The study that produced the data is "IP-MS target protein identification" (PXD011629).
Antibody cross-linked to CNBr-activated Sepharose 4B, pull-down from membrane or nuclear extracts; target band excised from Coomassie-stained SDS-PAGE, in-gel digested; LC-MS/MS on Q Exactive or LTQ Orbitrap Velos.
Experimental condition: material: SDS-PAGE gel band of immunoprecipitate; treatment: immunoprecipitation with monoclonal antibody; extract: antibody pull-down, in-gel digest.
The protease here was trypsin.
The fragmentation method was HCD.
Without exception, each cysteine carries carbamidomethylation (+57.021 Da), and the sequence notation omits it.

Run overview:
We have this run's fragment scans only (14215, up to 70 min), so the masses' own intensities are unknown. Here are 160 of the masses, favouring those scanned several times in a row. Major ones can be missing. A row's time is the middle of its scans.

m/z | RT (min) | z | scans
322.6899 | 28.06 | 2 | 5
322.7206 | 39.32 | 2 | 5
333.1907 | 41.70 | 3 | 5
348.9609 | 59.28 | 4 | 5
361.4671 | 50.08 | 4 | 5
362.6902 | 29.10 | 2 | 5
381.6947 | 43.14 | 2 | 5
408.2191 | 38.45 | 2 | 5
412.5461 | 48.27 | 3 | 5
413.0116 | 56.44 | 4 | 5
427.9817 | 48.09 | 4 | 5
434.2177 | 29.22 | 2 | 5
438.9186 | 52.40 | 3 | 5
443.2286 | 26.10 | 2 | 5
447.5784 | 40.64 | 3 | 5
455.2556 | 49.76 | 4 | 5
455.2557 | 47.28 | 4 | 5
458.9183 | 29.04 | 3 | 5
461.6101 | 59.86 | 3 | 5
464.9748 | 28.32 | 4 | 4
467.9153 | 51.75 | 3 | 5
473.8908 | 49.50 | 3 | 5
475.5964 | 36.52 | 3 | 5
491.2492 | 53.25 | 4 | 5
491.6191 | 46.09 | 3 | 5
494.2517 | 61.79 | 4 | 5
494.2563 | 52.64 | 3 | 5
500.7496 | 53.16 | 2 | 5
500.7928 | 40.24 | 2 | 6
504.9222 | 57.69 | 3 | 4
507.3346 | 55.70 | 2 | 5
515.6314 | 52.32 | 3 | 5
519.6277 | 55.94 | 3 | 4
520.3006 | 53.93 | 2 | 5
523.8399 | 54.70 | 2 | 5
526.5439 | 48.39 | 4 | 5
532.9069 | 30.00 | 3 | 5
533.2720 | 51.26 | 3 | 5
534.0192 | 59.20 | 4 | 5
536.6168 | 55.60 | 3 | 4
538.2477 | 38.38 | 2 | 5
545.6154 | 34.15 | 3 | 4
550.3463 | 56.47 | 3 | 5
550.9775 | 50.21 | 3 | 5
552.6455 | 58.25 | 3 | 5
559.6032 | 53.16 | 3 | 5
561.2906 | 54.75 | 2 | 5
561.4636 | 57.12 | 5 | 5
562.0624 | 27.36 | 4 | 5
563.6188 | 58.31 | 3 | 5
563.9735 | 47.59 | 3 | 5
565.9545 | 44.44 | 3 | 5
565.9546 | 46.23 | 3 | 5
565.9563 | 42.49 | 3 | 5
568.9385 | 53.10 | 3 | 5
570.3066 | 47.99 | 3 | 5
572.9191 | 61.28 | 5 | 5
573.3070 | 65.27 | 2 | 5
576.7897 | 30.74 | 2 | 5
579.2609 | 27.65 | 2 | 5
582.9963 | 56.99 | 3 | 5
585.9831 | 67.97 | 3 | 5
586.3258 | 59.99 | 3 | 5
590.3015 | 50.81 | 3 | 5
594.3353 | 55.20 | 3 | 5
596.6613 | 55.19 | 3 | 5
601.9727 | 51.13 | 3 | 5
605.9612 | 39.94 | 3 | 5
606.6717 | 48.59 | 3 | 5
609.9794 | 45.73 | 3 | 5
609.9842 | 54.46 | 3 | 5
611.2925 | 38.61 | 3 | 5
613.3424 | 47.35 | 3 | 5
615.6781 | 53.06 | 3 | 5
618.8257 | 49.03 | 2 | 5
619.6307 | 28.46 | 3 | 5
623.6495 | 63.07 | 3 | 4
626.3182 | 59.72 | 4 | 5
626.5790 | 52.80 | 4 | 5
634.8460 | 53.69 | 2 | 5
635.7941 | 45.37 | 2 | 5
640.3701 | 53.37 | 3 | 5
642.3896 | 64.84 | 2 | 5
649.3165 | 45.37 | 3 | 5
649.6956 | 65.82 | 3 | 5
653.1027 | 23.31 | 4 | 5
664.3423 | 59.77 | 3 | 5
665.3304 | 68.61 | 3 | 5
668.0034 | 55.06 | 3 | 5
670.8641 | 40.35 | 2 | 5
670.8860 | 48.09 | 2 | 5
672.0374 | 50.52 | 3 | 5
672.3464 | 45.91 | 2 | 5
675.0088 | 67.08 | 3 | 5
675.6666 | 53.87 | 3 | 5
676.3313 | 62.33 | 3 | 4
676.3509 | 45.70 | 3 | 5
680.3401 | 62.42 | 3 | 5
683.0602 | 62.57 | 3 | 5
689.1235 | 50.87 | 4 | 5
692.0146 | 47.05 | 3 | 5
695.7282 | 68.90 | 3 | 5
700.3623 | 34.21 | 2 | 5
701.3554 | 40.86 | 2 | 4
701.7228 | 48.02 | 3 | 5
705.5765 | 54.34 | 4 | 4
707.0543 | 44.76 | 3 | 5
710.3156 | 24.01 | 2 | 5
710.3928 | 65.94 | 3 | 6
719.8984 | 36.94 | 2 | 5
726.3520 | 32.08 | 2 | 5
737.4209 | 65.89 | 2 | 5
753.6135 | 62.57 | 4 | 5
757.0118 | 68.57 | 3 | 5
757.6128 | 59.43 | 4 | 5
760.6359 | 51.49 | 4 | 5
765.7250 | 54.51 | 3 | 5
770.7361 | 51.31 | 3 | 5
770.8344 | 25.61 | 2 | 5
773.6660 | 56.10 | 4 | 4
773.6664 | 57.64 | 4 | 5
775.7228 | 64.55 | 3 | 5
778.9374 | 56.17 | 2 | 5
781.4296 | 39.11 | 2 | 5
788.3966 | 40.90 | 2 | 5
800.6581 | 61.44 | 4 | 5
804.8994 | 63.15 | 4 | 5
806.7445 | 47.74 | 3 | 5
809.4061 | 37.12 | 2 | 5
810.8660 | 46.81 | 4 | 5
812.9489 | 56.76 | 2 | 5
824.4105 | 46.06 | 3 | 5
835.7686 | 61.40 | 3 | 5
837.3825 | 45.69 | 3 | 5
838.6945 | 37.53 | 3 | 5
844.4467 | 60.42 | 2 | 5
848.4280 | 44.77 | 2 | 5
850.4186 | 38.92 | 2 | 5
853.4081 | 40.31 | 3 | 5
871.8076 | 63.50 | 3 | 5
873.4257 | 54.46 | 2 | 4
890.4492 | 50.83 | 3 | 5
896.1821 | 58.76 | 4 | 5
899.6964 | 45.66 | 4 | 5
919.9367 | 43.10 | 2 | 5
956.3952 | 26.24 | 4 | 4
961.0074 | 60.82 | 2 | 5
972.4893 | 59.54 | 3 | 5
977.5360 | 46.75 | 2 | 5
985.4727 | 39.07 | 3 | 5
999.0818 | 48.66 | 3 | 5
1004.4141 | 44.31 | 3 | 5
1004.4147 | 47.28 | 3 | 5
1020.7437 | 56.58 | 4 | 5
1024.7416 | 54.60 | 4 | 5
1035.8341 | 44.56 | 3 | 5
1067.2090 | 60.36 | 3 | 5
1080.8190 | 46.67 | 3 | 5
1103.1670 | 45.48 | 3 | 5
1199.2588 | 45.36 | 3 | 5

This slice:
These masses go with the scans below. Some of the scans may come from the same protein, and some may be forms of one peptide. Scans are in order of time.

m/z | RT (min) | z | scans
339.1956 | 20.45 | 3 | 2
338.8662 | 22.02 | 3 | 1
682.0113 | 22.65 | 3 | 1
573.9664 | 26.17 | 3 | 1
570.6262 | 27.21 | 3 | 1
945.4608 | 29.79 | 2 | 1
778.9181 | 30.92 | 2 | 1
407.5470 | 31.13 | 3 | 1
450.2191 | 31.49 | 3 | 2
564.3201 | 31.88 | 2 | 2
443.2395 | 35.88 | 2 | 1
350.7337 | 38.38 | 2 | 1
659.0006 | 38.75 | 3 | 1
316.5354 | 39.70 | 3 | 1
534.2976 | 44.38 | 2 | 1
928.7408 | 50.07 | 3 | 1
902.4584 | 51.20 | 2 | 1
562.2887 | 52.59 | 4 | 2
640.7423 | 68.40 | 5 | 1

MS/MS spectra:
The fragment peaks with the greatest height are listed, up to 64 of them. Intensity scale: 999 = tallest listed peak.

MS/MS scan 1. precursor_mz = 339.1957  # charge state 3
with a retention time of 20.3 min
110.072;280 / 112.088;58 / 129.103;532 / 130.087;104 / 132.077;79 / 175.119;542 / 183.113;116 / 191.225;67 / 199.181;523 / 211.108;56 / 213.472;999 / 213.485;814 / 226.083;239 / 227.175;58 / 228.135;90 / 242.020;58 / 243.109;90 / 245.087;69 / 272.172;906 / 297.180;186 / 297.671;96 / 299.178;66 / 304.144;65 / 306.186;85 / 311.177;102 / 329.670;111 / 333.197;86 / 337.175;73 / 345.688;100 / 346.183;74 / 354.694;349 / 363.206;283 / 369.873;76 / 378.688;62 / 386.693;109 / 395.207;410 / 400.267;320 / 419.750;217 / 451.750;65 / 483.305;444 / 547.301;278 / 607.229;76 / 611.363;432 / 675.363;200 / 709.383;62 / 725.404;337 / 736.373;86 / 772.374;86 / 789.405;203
Potential peptides:
#1 IINQM[+15.9949]KPR [0.99]
Protein: Cleavage and polyadenylation specificity factor subunit 2 (CPSF2, Q9P2I0, Homo sapiens)
Peak assignments:
imm. R-NH3 112.088
y1 175.119
a2 199.181
b2 227.175
y2 272.172
y5-NH3^2+ 329.670
y6-CH4SO^2+ 363.206
y6-NH3^2+ 386.693
y6^2+ 395.207
y3 400.267
y7-CH4SO^2+ 419.750
y7^2+ 451.750
y4-CH4SO 483.305
y4 547.301
y5-CH4SO 611.363
y5 675.363
y6-CH4SO 725.404
y6-NH3 772.374
y6 789.405

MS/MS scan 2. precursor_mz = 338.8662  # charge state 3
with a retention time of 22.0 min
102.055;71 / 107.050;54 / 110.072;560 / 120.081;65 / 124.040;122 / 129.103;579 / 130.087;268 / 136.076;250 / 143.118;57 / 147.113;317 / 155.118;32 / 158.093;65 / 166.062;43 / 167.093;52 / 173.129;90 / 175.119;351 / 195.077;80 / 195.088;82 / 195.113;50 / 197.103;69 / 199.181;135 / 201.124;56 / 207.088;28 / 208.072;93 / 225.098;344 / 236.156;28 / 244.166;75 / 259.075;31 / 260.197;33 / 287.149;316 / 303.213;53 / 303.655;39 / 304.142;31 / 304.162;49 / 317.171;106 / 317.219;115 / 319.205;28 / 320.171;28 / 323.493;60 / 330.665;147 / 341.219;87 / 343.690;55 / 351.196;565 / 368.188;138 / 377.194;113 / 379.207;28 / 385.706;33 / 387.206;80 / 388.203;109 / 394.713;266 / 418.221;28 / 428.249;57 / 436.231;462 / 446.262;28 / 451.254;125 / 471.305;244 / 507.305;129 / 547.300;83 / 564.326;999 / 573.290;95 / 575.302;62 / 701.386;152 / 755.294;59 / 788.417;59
Potential peptides:
#1 ILSHGGFRK [0.99]
Protein: Interleukin enhancer-binding factor 2 (ILF2, Q12905, Homo sapiens)
Peak assignments:
imm. H 110.072
imm. F 120.081
y1-H2O 129.103
y1-NH3 130.087
y1 147.113
int HG-CO 167.093
int LS-CO 173.129
int HG 195.088
int SH-CO 197.103
a2 199.181
int LS 201.124
int SH-H2O 207.088
int SH 225.098
y2 303.213
y6^2+ 351.196
y7-H2O^2+ 385.706
y7^2+ 394.713
int GGFR 418.221
y8^2+ 451.254
y4 507.305
b6-H2O 547.300
y5 564.326
y6 701.386
y7 788.417

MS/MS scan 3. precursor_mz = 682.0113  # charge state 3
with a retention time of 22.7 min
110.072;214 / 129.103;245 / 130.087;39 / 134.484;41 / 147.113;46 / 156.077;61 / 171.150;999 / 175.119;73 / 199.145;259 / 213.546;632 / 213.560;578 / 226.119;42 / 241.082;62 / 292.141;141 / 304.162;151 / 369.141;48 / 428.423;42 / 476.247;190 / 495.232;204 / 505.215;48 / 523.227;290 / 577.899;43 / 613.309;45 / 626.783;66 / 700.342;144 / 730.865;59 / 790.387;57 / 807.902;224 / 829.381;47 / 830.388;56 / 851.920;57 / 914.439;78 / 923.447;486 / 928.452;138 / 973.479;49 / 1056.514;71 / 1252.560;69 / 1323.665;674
Potential peptides:
#1 VVGSSPGHPAVQVESHSGGQK [0.99]
Protein: BRD4-interacting chromatin-remodeling complex-associated protein-like (BICRAL, Q6AI39, Homo sapiens)
Peak assignments:
imm. H 110.072
y1-H2O 129.103
y1-NH3 130.087
y1 147.113
a2 171.150
b2 199.145
int PGH 292.141
y5 476.247
y6 613.309
y7 700.342
y14^2+ 730.865
y16^2+ 807.902
y8 829.381
y19-H2O^2+ 914.439
y19^2+ 923.447
y9 928.452
y10 1056.514
y13 1323.665

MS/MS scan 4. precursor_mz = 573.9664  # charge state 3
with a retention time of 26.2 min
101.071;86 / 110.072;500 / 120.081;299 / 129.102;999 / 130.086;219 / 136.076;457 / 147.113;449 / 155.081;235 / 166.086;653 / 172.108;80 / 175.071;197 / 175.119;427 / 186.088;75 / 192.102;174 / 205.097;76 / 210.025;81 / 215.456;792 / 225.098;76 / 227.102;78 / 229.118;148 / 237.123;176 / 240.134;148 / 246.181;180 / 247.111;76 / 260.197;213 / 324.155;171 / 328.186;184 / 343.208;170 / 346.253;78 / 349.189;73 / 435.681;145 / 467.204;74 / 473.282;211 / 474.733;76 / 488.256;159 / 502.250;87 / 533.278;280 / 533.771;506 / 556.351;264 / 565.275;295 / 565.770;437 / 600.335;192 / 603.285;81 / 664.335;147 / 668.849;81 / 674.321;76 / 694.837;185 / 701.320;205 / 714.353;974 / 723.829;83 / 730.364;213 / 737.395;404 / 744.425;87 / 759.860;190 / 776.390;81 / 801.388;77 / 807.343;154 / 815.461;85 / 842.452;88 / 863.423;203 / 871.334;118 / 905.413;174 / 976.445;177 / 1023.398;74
Potential peptides:
#1 VM[+15.9949]GFLADKKPEQGQR [0.90]
Protein: Cleavage and polyadenylation specificity factor subunit 3 (CPSF3, Q9UKF6, Homo sapiens)
Peak assignments:
imm. Q 101.071
imm. F 120.081
y1 175.119
b3-CH4SO 240.134
b2 247.111
y4 488.256
y6 714.353
y13^2+ 737.395
y7 842.452

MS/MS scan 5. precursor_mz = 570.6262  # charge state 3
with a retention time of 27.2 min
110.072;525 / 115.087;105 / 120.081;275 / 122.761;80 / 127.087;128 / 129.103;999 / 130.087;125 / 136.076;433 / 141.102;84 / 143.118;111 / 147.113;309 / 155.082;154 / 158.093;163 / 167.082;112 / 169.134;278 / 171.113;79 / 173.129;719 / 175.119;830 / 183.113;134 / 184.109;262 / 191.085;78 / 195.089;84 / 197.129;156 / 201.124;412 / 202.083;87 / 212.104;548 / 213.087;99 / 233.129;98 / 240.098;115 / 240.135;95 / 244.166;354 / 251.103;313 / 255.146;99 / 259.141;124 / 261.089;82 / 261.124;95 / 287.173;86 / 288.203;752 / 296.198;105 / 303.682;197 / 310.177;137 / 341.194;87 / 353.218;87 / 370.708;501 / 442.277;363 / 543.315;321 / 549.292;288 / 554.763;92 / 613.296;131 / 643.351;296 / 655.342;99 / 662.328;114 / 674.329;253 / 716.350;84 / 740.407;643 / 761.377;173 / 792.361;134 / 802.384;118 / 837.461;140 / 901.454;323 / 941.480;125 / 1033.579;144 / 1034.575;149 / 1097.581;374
Potential peptides:
#1 ISSNPNPVVQM[+15.9949]SVGHK [0.90]
Protein: Extended synaptotagmin-2 (ESYT2, A0FGR8, Homo sapiens)
Peak assignments:
imm. H 110.072
y1-H2O 129.103
y1-NH3 130.087
y1 147.113
a2 173.129
b2-H2O 183.113
b2 201.124
y5-H2O^2+ 255.146
int PVV 296.198
y3 341.194
y10^2+ 549.292
b6 613.296
y6 674.329
y7 802.384
y8-CH4SO 837.461
y8 901.454
y10-CH4SO 1033.579
y10-CH4SO iso1 1034.575
y10 1097.581

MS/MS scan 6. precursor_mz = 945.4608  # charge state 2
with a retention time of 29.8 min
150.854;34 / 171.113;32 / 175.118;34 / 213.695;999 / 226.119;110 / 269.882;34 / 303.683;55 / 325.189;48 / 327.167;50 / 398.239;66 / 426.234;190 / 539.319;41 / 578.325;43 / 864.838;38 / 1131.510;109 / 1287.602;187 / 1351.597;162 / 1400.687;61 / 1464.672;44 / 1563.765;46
Potential peptides:
#1 TPQVIGVM[+15.9949]QSQNSSAGNR [0.60]
Protein: Cleavage and polyadenylation specificity factor subunit 4 (CPSF4, O95639, Homo sapiens), if the peptide is right
Peak assignments:
a2 171.113
y1 175.118
int PQV 325.189
b3 327.167
a4 398.239
b4 426.234
b5 539.319
b6-H2O 578.325
y11-CH4SO 1131.510
y13-CH4SO 1287.602
y13 1351.597
y14-CH4SO 1400.687
y14 1464.672
y15 1563.765

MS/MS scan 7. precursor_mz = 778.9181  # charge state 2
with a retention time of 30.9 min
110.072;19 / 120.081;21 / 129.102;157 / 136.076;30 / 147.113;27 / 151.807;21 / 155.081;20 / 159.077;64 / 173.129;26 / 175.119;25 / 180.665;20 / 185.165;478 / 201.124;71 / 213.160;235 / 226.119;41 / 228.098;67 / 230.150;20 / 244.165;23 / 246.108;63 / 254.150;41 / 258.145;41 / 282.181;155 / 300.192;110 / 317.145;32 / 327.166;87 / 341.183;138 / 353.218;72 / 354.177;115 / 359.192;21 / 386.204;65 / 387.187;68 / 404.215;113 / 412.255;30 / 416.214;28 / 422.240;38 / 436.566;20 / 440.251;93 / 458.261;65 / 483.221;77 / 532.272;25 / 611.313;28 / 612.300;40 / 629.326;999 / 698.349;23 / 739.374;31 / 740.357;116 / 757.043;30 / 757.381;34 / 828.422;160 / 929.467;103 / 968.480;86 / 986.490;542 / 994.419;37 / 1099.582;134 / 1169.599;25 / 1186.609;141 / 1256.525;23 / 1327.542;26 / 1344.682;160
Potential peptides:
#1 VISASLGTAQPQQEK [0.99]
Protein: BRD4-interacting chromatin-remodeling complex-associated protein-like (BICRAL, Q6AI39, Homo sapiens)
Peak assignments:
y1-H2O 129.102
y1 147.113
int SA 159.077
int IS-CO 173.129
a2 185.165
int IS 201.124
b2 213.160
int QP 226.119
int SAS-H2O 228.098
int SAS 246.108
y2-H2O 258.145
b3-H2O 282.181
b3 300.192
b4-H2O 353.218
int QPQ 354.177
int ISAS 359.192
y3-H2O 386.204
y3-NH3 387.187
y3 404.215
b5-H2O 440.251
b5 458.261
int PQQE 483.221
y4 532.272
y5-H2O 611.313
y5-NH3 612.300
y5 629.326
y6-H2O 739.374
y6-NH3 740.357
y6 757.381
y7 828.422
y8 929.467
y9-H2O 968.480
y9 986.490
y10 1099.582
y11 1186.609
y13 1344.682

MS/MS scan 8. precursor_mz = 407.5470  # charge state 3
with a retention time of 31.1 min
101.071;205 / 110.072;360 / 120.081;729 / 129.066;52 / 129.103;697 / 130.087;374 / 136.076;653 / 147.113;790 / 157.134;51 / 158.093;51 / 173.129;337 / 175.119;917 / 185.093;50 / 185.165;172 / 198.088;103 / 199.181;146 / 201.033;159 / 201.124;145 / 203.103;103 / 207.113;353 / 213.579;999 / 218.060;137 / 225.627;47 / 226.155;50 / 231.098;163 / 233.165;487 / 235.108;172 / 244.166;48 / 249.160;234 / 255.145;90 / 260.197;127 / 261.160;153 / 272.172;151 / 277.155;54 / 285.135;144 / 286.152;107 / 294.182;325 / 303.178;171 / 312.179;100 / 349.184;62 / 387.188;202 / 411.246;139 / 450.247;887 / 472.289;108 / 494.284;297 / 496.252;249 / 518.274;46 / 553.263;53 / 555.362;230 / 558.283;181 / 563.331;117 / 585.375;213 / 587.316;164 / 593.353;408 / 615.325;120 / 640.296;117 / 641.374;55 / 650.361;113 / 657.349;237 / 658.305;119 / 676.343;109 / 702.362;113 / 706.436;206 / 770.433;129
Potential peptides:
#1 KEEPSSIFQR [0.75]
#2 KEEPSSLFQR [0.25]
Protein: Mediator of RNA polymerase II transcription subunit 6 (MED6, O75586, Homo sapiens)
Peak assignments (first sequence):
imm. Q 101.071
imm. F 120.081
y1-NH3 158.093
y1 175.119
b3-H2O^2+ 185.093
y3^2+ 225.627
y2-NH3 286.152
y2 303.178
b3 387.188
y3 450.247
b5-H2O 553.263
y4 563.331
b6-H2O 640.296
y5 650.361
b6 658.305
Probable second peptide in the scan: GCAYIVM[+15.9949]VHR (3+), giving b2 218.060, y2 312.179, y3 411.246, y4 558.283, y5 657.349, y6 770.433

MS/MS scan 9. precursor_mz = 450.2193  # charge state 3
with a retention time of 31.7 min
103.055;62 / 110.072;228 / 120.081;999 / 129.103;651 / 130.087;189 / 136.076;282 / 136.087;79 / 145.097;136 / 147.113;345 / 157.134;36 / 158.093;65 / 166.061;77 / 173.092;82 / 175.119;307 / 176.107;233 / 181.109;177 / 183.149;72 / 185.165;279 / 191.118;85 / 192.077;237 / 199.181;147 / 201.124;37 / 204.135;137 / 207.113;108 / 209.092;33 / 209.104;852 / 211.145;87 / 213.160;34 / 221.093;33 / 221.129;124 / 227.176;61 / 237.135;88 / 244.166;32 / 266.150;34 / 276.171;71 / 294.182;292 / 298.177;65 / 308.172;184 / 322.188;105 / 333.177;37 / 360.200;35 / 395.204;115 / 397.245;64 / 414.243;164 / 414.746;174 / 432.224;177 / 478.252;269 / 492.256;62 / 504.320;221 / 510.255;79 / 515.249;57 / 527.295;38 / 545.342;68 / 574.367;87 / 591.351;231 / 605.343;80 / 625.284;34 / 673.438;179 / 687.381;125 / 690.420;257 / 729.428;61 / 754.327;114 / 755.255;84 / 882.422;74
Potential peptides:
#1 FTAFKEEYEGK [0.99]
Protein: Cleavage stimulation factor subunit 3 (CSTF3, Q12996, Homo sapiens)
Peak assignments:
imm. F 120.081
y1-H2O 129.103
y1-NH3 130.087
imm. Y 136.076
y1 147.113
y2 204.135
a2 221.129
y3 333.177
y8^2+ 515.249
y5 625.284
y6 754.327
y7 882.422
Probable second peptide in the scan: AHVSPLFK (2+), giving b2 209.104, y2 294.182, b3 308.172, b4 395.204, b5 492.256, y4 504.320, y5 591.351, b6 605.343, y6 690.420

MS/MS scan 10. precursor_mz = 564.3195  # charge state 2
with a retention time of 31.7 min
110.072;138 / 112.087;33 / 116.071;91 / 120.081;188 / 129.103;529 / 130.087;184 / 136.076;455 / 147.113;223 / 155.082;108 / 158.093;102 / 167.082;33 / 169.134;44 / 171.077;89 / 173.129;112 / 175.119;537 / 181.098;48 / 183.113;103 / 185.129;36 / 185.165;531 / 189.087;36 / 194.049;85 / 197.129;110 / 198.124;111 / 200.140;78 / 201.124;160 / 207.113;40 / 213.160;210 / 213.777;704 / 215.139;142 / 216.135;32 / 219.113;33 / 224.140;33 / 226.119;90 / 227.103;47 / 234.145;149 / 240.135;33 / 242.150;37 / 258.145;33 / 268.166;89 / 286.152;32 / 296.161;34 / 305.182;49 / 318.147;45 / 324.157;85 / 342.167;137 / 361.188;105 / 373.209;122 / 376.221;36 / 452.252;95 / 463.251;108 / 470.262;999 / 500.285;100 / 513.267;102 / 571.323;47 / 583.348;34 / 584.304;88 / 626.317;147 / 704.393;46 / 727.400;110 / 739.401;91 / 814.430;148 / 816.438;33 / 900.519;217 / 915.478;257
Potential peptides:
#1 VLTSGSLPPEK [0.99]
Protein: Cleavage stimulation factor subunit 3 (CSTF3, Q12996, Homo sapiens)
Peak assignments:
y1-H2O 129.103
y1-NH3 130.087
y1 147.113
a2 185.165
b2 213.160
y2-H2O 258.145
int PPE 324.157
y3 373.209
y4-H2O 452.252
y4 470.262
y5 583.348
y7 727.400
y8 814.430
y9 915.478

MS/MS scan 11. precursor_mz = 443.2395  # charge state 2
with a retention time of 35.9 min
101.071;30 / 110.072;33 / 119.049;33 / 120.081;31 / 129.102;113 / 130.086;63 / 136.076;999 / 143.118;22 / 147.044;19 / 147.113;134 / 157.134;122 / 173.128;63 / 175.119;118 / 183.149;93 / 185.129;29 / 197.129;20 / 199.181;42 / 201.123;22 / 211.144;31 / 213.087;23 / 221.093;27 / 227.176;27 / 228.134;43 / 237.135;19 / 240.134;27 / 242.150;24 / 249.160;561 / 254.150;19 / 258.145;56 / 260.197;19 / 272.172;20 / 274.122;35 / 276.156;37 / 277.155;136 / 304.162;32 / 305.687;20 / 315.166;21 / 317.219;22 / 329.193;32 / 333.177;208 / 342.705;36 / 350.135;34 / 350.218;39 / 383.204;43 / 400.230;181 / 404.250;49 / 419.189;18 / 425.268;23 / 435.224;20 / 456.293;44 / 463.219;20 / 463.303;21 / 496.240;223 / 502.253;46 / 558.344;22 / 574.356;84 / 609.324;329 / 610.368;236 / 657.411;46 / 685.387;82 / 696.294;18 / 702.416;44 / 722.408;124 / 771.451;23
Potential peptides:
#1 YLLYGEK [0.99]
Protein: Small ribosomal subunit protein mS29 (DAP3, P51398, Homo sapiens)
Peak assignments:
y1-H2O 129.102
y1-NH3 130.086
imm. Y 136.076
y1 147.113
int LL-CO 199.181
int YG 221.093
int LL 227.176
a2 249.160
y2-H2O 258.145
y2 276.156
b2 277.155
y3-H2O 315.166
y3 333.177
int YGE 350.135
int LYGE 463.219
y4 496.240
y5 609.324
y6 722.408

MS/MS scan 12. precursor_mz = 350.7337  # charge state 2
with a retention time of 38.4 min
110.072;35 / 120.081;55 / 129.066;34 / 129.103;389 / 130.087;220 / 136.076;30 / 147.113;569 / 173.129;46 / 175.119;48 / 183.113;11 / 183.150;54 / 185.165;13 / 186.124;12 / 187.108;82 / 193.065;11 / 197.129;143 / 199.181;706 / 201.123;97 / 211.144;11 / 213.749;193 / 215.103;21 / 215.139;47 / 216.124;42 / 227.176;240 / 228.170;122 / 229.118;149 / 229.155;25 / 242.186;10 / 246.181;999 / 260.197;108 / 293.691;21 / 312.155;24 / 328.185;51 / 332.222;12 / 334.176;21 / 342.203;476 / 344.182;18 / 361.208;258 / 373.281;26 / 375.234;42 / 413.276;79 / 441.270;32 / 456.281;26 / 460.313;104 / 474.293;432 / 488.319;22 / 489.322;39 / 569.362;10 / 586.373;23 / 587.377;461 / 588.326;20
Potential peptides:
#1 ISVVLVA [0.85]
Protein: Uncharacterized protein (ZEAMMB73_Zm00001d005724, A0A1D6EPM3, Zea mays)
Peak assignments:
a2 173.129
b2-H2O 183.113
b2 201.123
y6-H2O 569.362
y6 587.377

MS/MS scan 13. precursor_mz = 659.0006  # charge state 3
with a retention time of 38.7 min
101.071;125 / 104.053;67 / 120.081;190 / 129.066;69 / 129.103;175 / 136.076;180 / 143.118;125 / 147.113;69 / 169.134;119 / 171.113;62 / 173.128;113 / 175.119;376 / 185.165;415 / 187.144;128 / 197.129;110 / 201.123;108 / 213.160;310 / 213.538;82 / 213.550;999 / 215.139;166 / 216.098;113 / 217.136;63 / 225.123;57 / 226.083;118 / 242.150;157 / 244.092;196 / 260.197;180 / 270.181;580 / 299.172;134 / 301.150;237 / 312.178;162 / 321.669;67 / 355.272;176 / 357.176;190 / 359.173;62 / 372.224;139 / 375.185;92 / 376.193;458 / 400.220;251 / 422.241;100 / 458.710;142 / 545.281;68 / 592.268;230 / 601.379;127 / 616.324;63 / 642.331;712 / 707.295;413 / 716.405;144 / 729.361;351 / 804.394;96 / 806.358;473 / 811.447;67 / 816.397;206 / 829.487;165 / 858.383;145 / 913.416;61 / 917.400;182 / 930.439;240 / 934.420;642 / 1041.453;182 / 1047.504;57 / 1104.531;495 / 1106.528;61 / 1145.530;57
Potential peptides:
#1 SSSLIQLTSQNSSPNQQR [0.99]
Protein: Cleavage and polyadenylation specificity factor subunit 4 (CPSF4, O95639, Homo sapiens)
Peak assignments:
imm. Q 101.071
y1 175.119
b3-H2O 244.092
y5^2+ 321.669
b4-H2O 357.176
b4 375.185
y4 545.281
b6 616.324
y5 642.331
y6 729.361
y7 816.397
y8-NH3 913.416
y8 930.439
y10 1145.530

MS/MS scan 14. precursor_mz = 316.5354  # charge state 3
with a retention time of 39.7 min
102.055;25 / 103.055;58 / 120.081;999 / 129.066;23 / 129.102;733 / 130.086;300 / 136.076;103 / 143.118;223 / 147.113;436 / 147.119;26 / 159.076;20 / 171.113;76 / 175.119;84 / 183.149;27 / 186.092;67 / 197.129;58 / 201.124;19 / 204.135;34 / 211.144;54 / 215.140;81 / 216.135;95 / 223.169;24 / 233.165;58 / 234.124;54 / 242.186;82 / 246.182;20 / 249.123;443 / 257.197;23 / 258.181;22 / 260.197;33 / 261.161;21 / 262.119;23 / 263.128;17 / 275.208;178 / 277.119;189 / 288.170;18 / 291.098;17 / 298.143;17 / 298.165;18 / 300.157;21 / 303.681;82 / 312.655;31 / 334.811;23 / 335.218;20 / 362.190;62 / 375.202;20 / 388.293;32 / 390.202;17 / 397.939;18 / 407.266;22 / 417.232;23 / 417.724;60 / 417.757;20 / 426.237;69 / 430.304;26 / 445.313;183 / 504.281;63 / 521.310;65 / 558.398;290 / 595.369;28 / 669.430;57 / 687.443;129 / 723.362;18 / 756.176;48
Potential peptides:
#1 IFELGLKK [0.99]
Protein: Cleavage stimulation factor subunit 3 (CSTF3, Q12996, Homo sapiens)
Peak assignments:
imm. E 102.055
imm. F 120.081
y1-H2O 129.102
y1-NH3 130.086
int LG-CO 143.118
y1 147.113
int LG 171.113
a2 233.165
int LK 242.186
int FE-CO 249.123
y2-H2O 257.197
y2-NH3 258.181
b2 261.161
y2 275.208
int FE 277.119
int ELG 300.157
y6-H2O^2+ 335.218
y3 388.293
b3 390.202
y7^2+ 417.757
y4 445.313
y5 558.398
y6-H2O 669.430
y6 687.443

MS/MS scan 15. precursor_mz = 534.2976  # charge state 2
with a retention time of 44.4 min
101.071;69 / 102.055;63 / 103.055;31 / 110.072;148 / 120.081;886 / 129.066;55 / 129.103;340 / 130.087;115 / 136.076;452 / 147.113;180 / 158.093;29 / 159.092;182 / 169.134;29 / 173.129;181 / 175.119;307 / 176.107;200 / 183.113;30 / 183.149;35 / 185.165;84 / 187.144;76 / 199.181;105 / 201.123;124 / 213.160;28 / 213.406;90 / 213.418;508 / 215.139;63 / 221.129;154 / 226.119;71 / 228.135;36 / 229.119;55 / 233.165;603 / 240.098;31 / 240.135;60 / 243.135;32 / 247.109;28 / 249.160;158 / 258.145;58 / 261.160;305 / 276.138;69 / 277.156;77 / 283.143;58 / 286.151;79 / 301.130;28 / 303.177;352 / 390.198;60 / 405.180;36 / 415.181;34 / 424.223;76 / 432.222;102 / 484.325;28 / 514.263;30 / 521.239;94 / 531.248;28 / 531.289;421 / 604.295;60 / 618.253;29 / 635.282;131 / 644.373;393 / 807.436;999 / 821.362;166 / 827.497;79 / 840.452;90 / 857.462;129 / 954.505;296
Potential peptides:
#1 IFYIVEQR [0.99]
Protein: Histidine--tRNA ligase, mitochondrial (HARS2, P49590, Homo sapiens)
Peak assignments:
imm. Q 101.071
imm. E 102.055
imm. F 120.081
imm. Y 136.076
y1-NH3 158.093
y1 175.119
int IV-CO 185.165
int VE-CO 201.123
int IV 213.160
int VE 229.119
a2 233.165
int YI-CO 249.160
b2 261.160
int YI 277.156
y2-NH3 286.151
y2 303.177
b3 424.223
y3 432.222
y4-NH3 514.263
y4 531.289
y5 644.373
y6 807.436
y7 954.505

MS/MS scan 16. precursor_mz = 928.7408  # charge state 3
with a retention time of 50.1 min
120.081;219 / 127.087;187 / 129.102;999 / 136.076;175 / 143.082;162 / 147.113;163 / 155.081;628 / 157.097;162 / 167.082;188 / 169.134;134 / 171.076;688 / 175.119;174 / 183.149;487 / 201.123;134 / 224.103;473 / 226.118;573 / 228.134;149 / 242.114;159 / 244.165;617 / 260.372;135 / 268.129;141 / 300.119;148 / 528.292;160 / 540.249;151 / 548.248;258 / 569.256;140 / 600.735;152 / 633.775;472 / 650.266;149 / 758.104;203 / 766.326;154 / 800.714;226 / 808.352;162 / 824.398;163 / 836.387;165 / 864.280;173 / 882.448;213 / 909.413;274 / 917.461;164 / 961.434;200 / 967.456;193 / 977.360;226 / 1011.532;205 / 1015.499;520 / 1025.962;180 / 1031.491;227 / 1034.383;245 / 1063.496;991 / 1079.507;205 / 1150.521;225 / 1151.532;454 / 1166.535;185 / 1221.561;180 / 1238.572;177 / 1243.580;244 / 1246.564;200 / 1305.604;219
Potential peptides:
#1 SM[+15.9949]DHFDDIGPSVVM[+15.9949]ASPGMMQSGLSR [0.90]
Protein: Cleavage and polyadenylation specificity factor subunit 3 (CPSF3, Q9UKF6, Homo sapiens)
Peak assignments:
imm. F 120.081
b2-CH4SO 171.076
y1 175.119
b11-H2O^2+ 600.735
b12-H2O^2+ 650.266
b7 864.280
y8 909.413
b8 977.360
b9 1034.383
y10 1063.496
y11 1150.521
y12 1221.561

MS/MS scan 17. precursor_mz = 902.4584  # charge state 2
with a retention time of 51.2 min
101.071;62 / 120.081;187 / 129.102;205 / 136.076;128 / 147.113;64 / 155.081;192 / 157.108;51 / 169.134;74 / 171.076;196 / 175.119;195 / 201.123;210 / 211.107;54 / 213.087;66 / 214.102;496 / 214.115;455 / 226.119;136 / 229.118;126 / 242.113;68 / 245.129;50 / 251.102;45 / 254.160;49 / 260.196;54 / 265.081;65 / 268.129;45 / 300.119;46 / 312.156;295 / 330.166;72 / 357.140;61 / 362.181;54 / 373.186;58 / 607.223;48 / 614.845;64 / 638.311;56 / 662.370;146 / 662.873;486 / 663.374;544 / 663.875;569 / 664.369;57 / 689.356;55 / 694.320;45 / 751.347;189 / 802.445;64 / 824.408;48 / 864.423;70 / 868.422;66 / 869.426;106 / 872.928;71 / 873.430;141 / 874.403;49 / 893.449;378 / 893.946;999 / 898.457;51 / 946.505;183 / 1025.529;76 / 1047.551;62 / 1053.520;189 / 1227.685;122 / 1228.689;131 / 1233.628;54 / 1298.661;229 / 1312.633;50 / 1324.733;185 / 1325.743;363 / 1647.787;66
Potential peptides: none found

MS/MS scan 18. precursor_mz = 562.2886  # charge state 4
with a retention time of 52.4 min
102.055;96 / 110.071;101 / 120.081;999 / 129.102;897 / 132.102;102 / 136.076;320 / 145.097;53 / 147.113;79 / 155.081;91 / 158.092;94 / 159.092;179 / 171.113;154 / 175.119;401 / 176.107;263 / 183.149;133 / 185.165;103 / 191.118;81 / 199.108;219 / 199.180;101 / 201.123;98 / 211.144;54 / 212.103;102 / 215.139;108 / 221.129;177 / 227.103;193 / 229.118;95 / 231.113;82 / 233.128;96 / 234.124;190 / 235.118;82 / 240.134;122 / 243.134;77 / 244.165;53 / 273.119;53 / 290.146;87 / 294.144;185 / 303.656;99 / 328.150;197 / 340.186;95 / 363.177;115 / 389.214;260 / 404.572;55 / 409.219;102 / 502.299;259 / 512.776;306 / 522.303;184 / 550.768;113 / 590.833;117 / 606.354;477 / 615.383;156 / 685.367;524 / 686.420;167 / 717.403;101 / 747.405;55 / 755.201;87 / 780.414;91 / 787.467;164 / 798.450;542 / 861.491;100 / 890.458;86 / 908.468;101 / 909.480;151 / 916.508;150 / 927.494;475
Potential peptides:
#1 FTAFKEEYEGKETALLVDR [0.99]
Protein: Cleavage stimulation factor subunit 3 (CSTF3, Q12996, Homo sapiens)
Peak assignments:
imm. E 102.055
imm. F 120.081
imm. Y 136.076
y1-NH3 158.092
y1 175.119
a2 221.129
b2-H2O 231.113
y2-NH3 273.119
y2 290.146
y3 389.214
y4 502.299
y5 615.383
y6 686.420
y7 787.467
y15^2+ 890.458
y8 916.508

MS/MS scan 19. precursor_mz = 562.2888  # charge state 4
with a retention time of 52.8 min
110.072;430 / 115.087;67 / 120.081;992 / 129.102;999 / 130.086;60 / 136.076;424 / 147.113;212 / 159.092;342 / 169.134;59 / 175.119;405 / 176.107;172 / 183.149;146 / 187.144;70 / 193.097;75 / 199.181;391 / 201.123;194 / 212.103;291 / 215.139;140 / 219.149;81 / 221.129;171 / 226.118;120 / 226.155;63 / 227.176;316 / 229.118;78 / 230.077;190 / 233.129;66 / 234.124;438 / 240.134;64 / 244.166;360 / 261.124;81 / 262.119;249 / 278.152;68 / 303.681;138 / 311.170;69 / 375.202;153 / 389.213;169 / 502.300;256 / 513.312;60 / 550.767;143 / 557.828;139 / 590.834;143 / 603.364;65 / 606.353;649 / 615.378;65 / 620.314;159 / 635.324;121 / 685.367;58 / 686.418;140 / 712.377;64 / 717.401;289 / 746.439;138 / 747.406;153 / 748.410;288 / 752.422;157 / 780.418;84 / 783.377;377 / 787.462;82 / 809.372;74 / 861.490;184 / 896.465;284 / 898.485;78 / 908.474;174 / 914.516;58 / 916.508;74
Same precursor as scan 18 and at about the same time. The peaks in common include scan 18's y1, y3, y4, y5, y6, y7 and y8.
Potential peptides:
#1 FTAFKEEYEGKETALLVDR [0.90]
Protein: Cleavage stimulation factor subunit 3 (CSTF3, Q12996, Homo sapiens)
Peak assignments:
imm. F 120.081
imm. Y 136.076
y1 175.119
a2 221.129
y3 389.213
y4 502.300
y5 615.378
y6 686.418
y7 787.462
y8-H2O 898.485
y8 916.508

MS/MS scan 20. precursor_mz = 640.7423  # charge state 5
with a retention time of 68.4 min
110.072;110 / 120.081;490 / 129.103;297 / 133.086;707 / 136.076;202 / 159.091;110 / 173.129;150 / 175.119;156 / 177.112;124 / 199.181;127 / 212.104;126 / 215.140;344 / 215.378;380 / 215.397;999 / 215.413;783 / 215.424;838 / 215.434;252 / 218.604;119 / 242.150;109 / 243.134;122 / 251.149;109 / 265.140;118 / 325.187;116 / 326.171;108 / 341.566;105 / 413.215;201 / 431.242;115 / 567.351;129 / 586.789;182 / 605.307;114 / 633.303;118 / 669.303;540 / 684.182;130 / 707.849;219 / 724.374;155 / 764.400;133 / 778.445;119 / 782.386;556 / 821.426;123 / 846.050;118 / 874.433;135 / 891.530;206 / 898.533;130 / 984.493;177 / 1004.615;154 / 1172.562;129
Potential peptides:
#1 HLM[+15.9949]AAEIPNIKPDILIIESTYGTHIHEK [0.90]
Protein: Cleavage and polyadenylation specificity factor subunit 3 (CPSF3, Q9UKF6, Homo sapiens)
Peak assignments:
imm. H 110.072
y1-H2O 129.103
imm. Y 136.076
b2 251.149
int IPN 325.187
int PDI 326.171
y3 413.215
y10^2+ 586.789
b6-CH4SO 605.307
b6 669.303
y12^2+ 707.849
y6 764.400
b7 782.386
y7 821.426
y8 984.493
y10 1172.562

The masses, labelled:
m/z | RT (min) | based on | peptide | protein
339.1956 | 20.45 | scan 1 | IINQM[+15.9949]KPR | CPSF2
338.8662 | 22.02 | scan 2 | ILSHGGFRK | ILF2
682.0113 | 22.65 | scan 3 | VVGSSPGHPAVQVESHSGGQK | BICRAL
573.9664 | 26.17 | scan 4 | VM[+15.9949]GFLADKKPEQGQR | CPSF3
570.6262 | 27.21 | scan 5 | ISSNPNPVVQM[+15.9949]SVGHK | ESYT2
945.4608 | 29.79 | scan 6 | TPQVIGVM[+15.9949]QSQNSSAGNR (uncertain) | CPSF4, if the peptide is right
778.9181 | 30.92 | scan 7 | VISASLGTAQPQQEK | BICRAL
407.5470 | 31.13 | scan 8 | KEEPSSIFQR (I or L uncertain) | MED6
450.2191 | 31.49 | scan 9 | FTAFKEEYEGK | CSTF3
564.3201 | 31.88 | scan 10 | VLTSGSLPPEK | CSTF3
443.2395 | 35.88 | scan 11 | YLLYGEK | DAP3
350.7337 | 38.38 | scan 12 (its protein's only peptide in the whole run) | ISVVLVA | Uncharacterized protein (A0A1D6EPM3) (rests on one peptide)
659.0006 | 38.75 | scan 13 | SSSLIQLTSQNSSPNQQR | CPSF4
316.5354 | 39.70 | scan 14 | IFELGLKK | CSTF3
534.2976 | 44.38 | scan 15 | IFYIVEQR | HARS2
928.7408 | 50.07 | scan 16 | SM[+15.9949]DHFDDIGPSVVM[+15.9949]ASPGMMQSGLSR | CPSF3
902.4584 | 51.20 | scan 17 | unknown | -
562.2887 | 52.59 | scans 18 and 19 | FTAFKEEYEGKETALLVDR | CSTF3
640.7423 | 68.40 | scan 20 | HLM[+15.9949]AAEIPNIKPDILIIESTYGTHIHEK | CPSF3

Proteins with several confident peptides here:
- Scans 3 and 7: 2 peptides of BRD4-interacting chromatin-remodeling complex-associated protein-like (BICRAL, Q6AI39, Homo sapiens). These scans cover residues 656-691 of its 1079 residues.
- Scans 4, 16 and 20: 3 peptides of Cleavage and polyadenylation specificity factor subunit 3 (CPSF3, Q9UKF6, Homo sapiens). These scans cover residues 187-214, 313-338 and 466-480 of its 684 residues.
- Scans 9, 10, 14, 18 and 19: 4 peptides of Cleavage stimulation factor subunit 3 (CSTF3, Q12996, Homo sapiens). These scans cover residues 432-439, 470-480 and 509-527 of its 717 residues.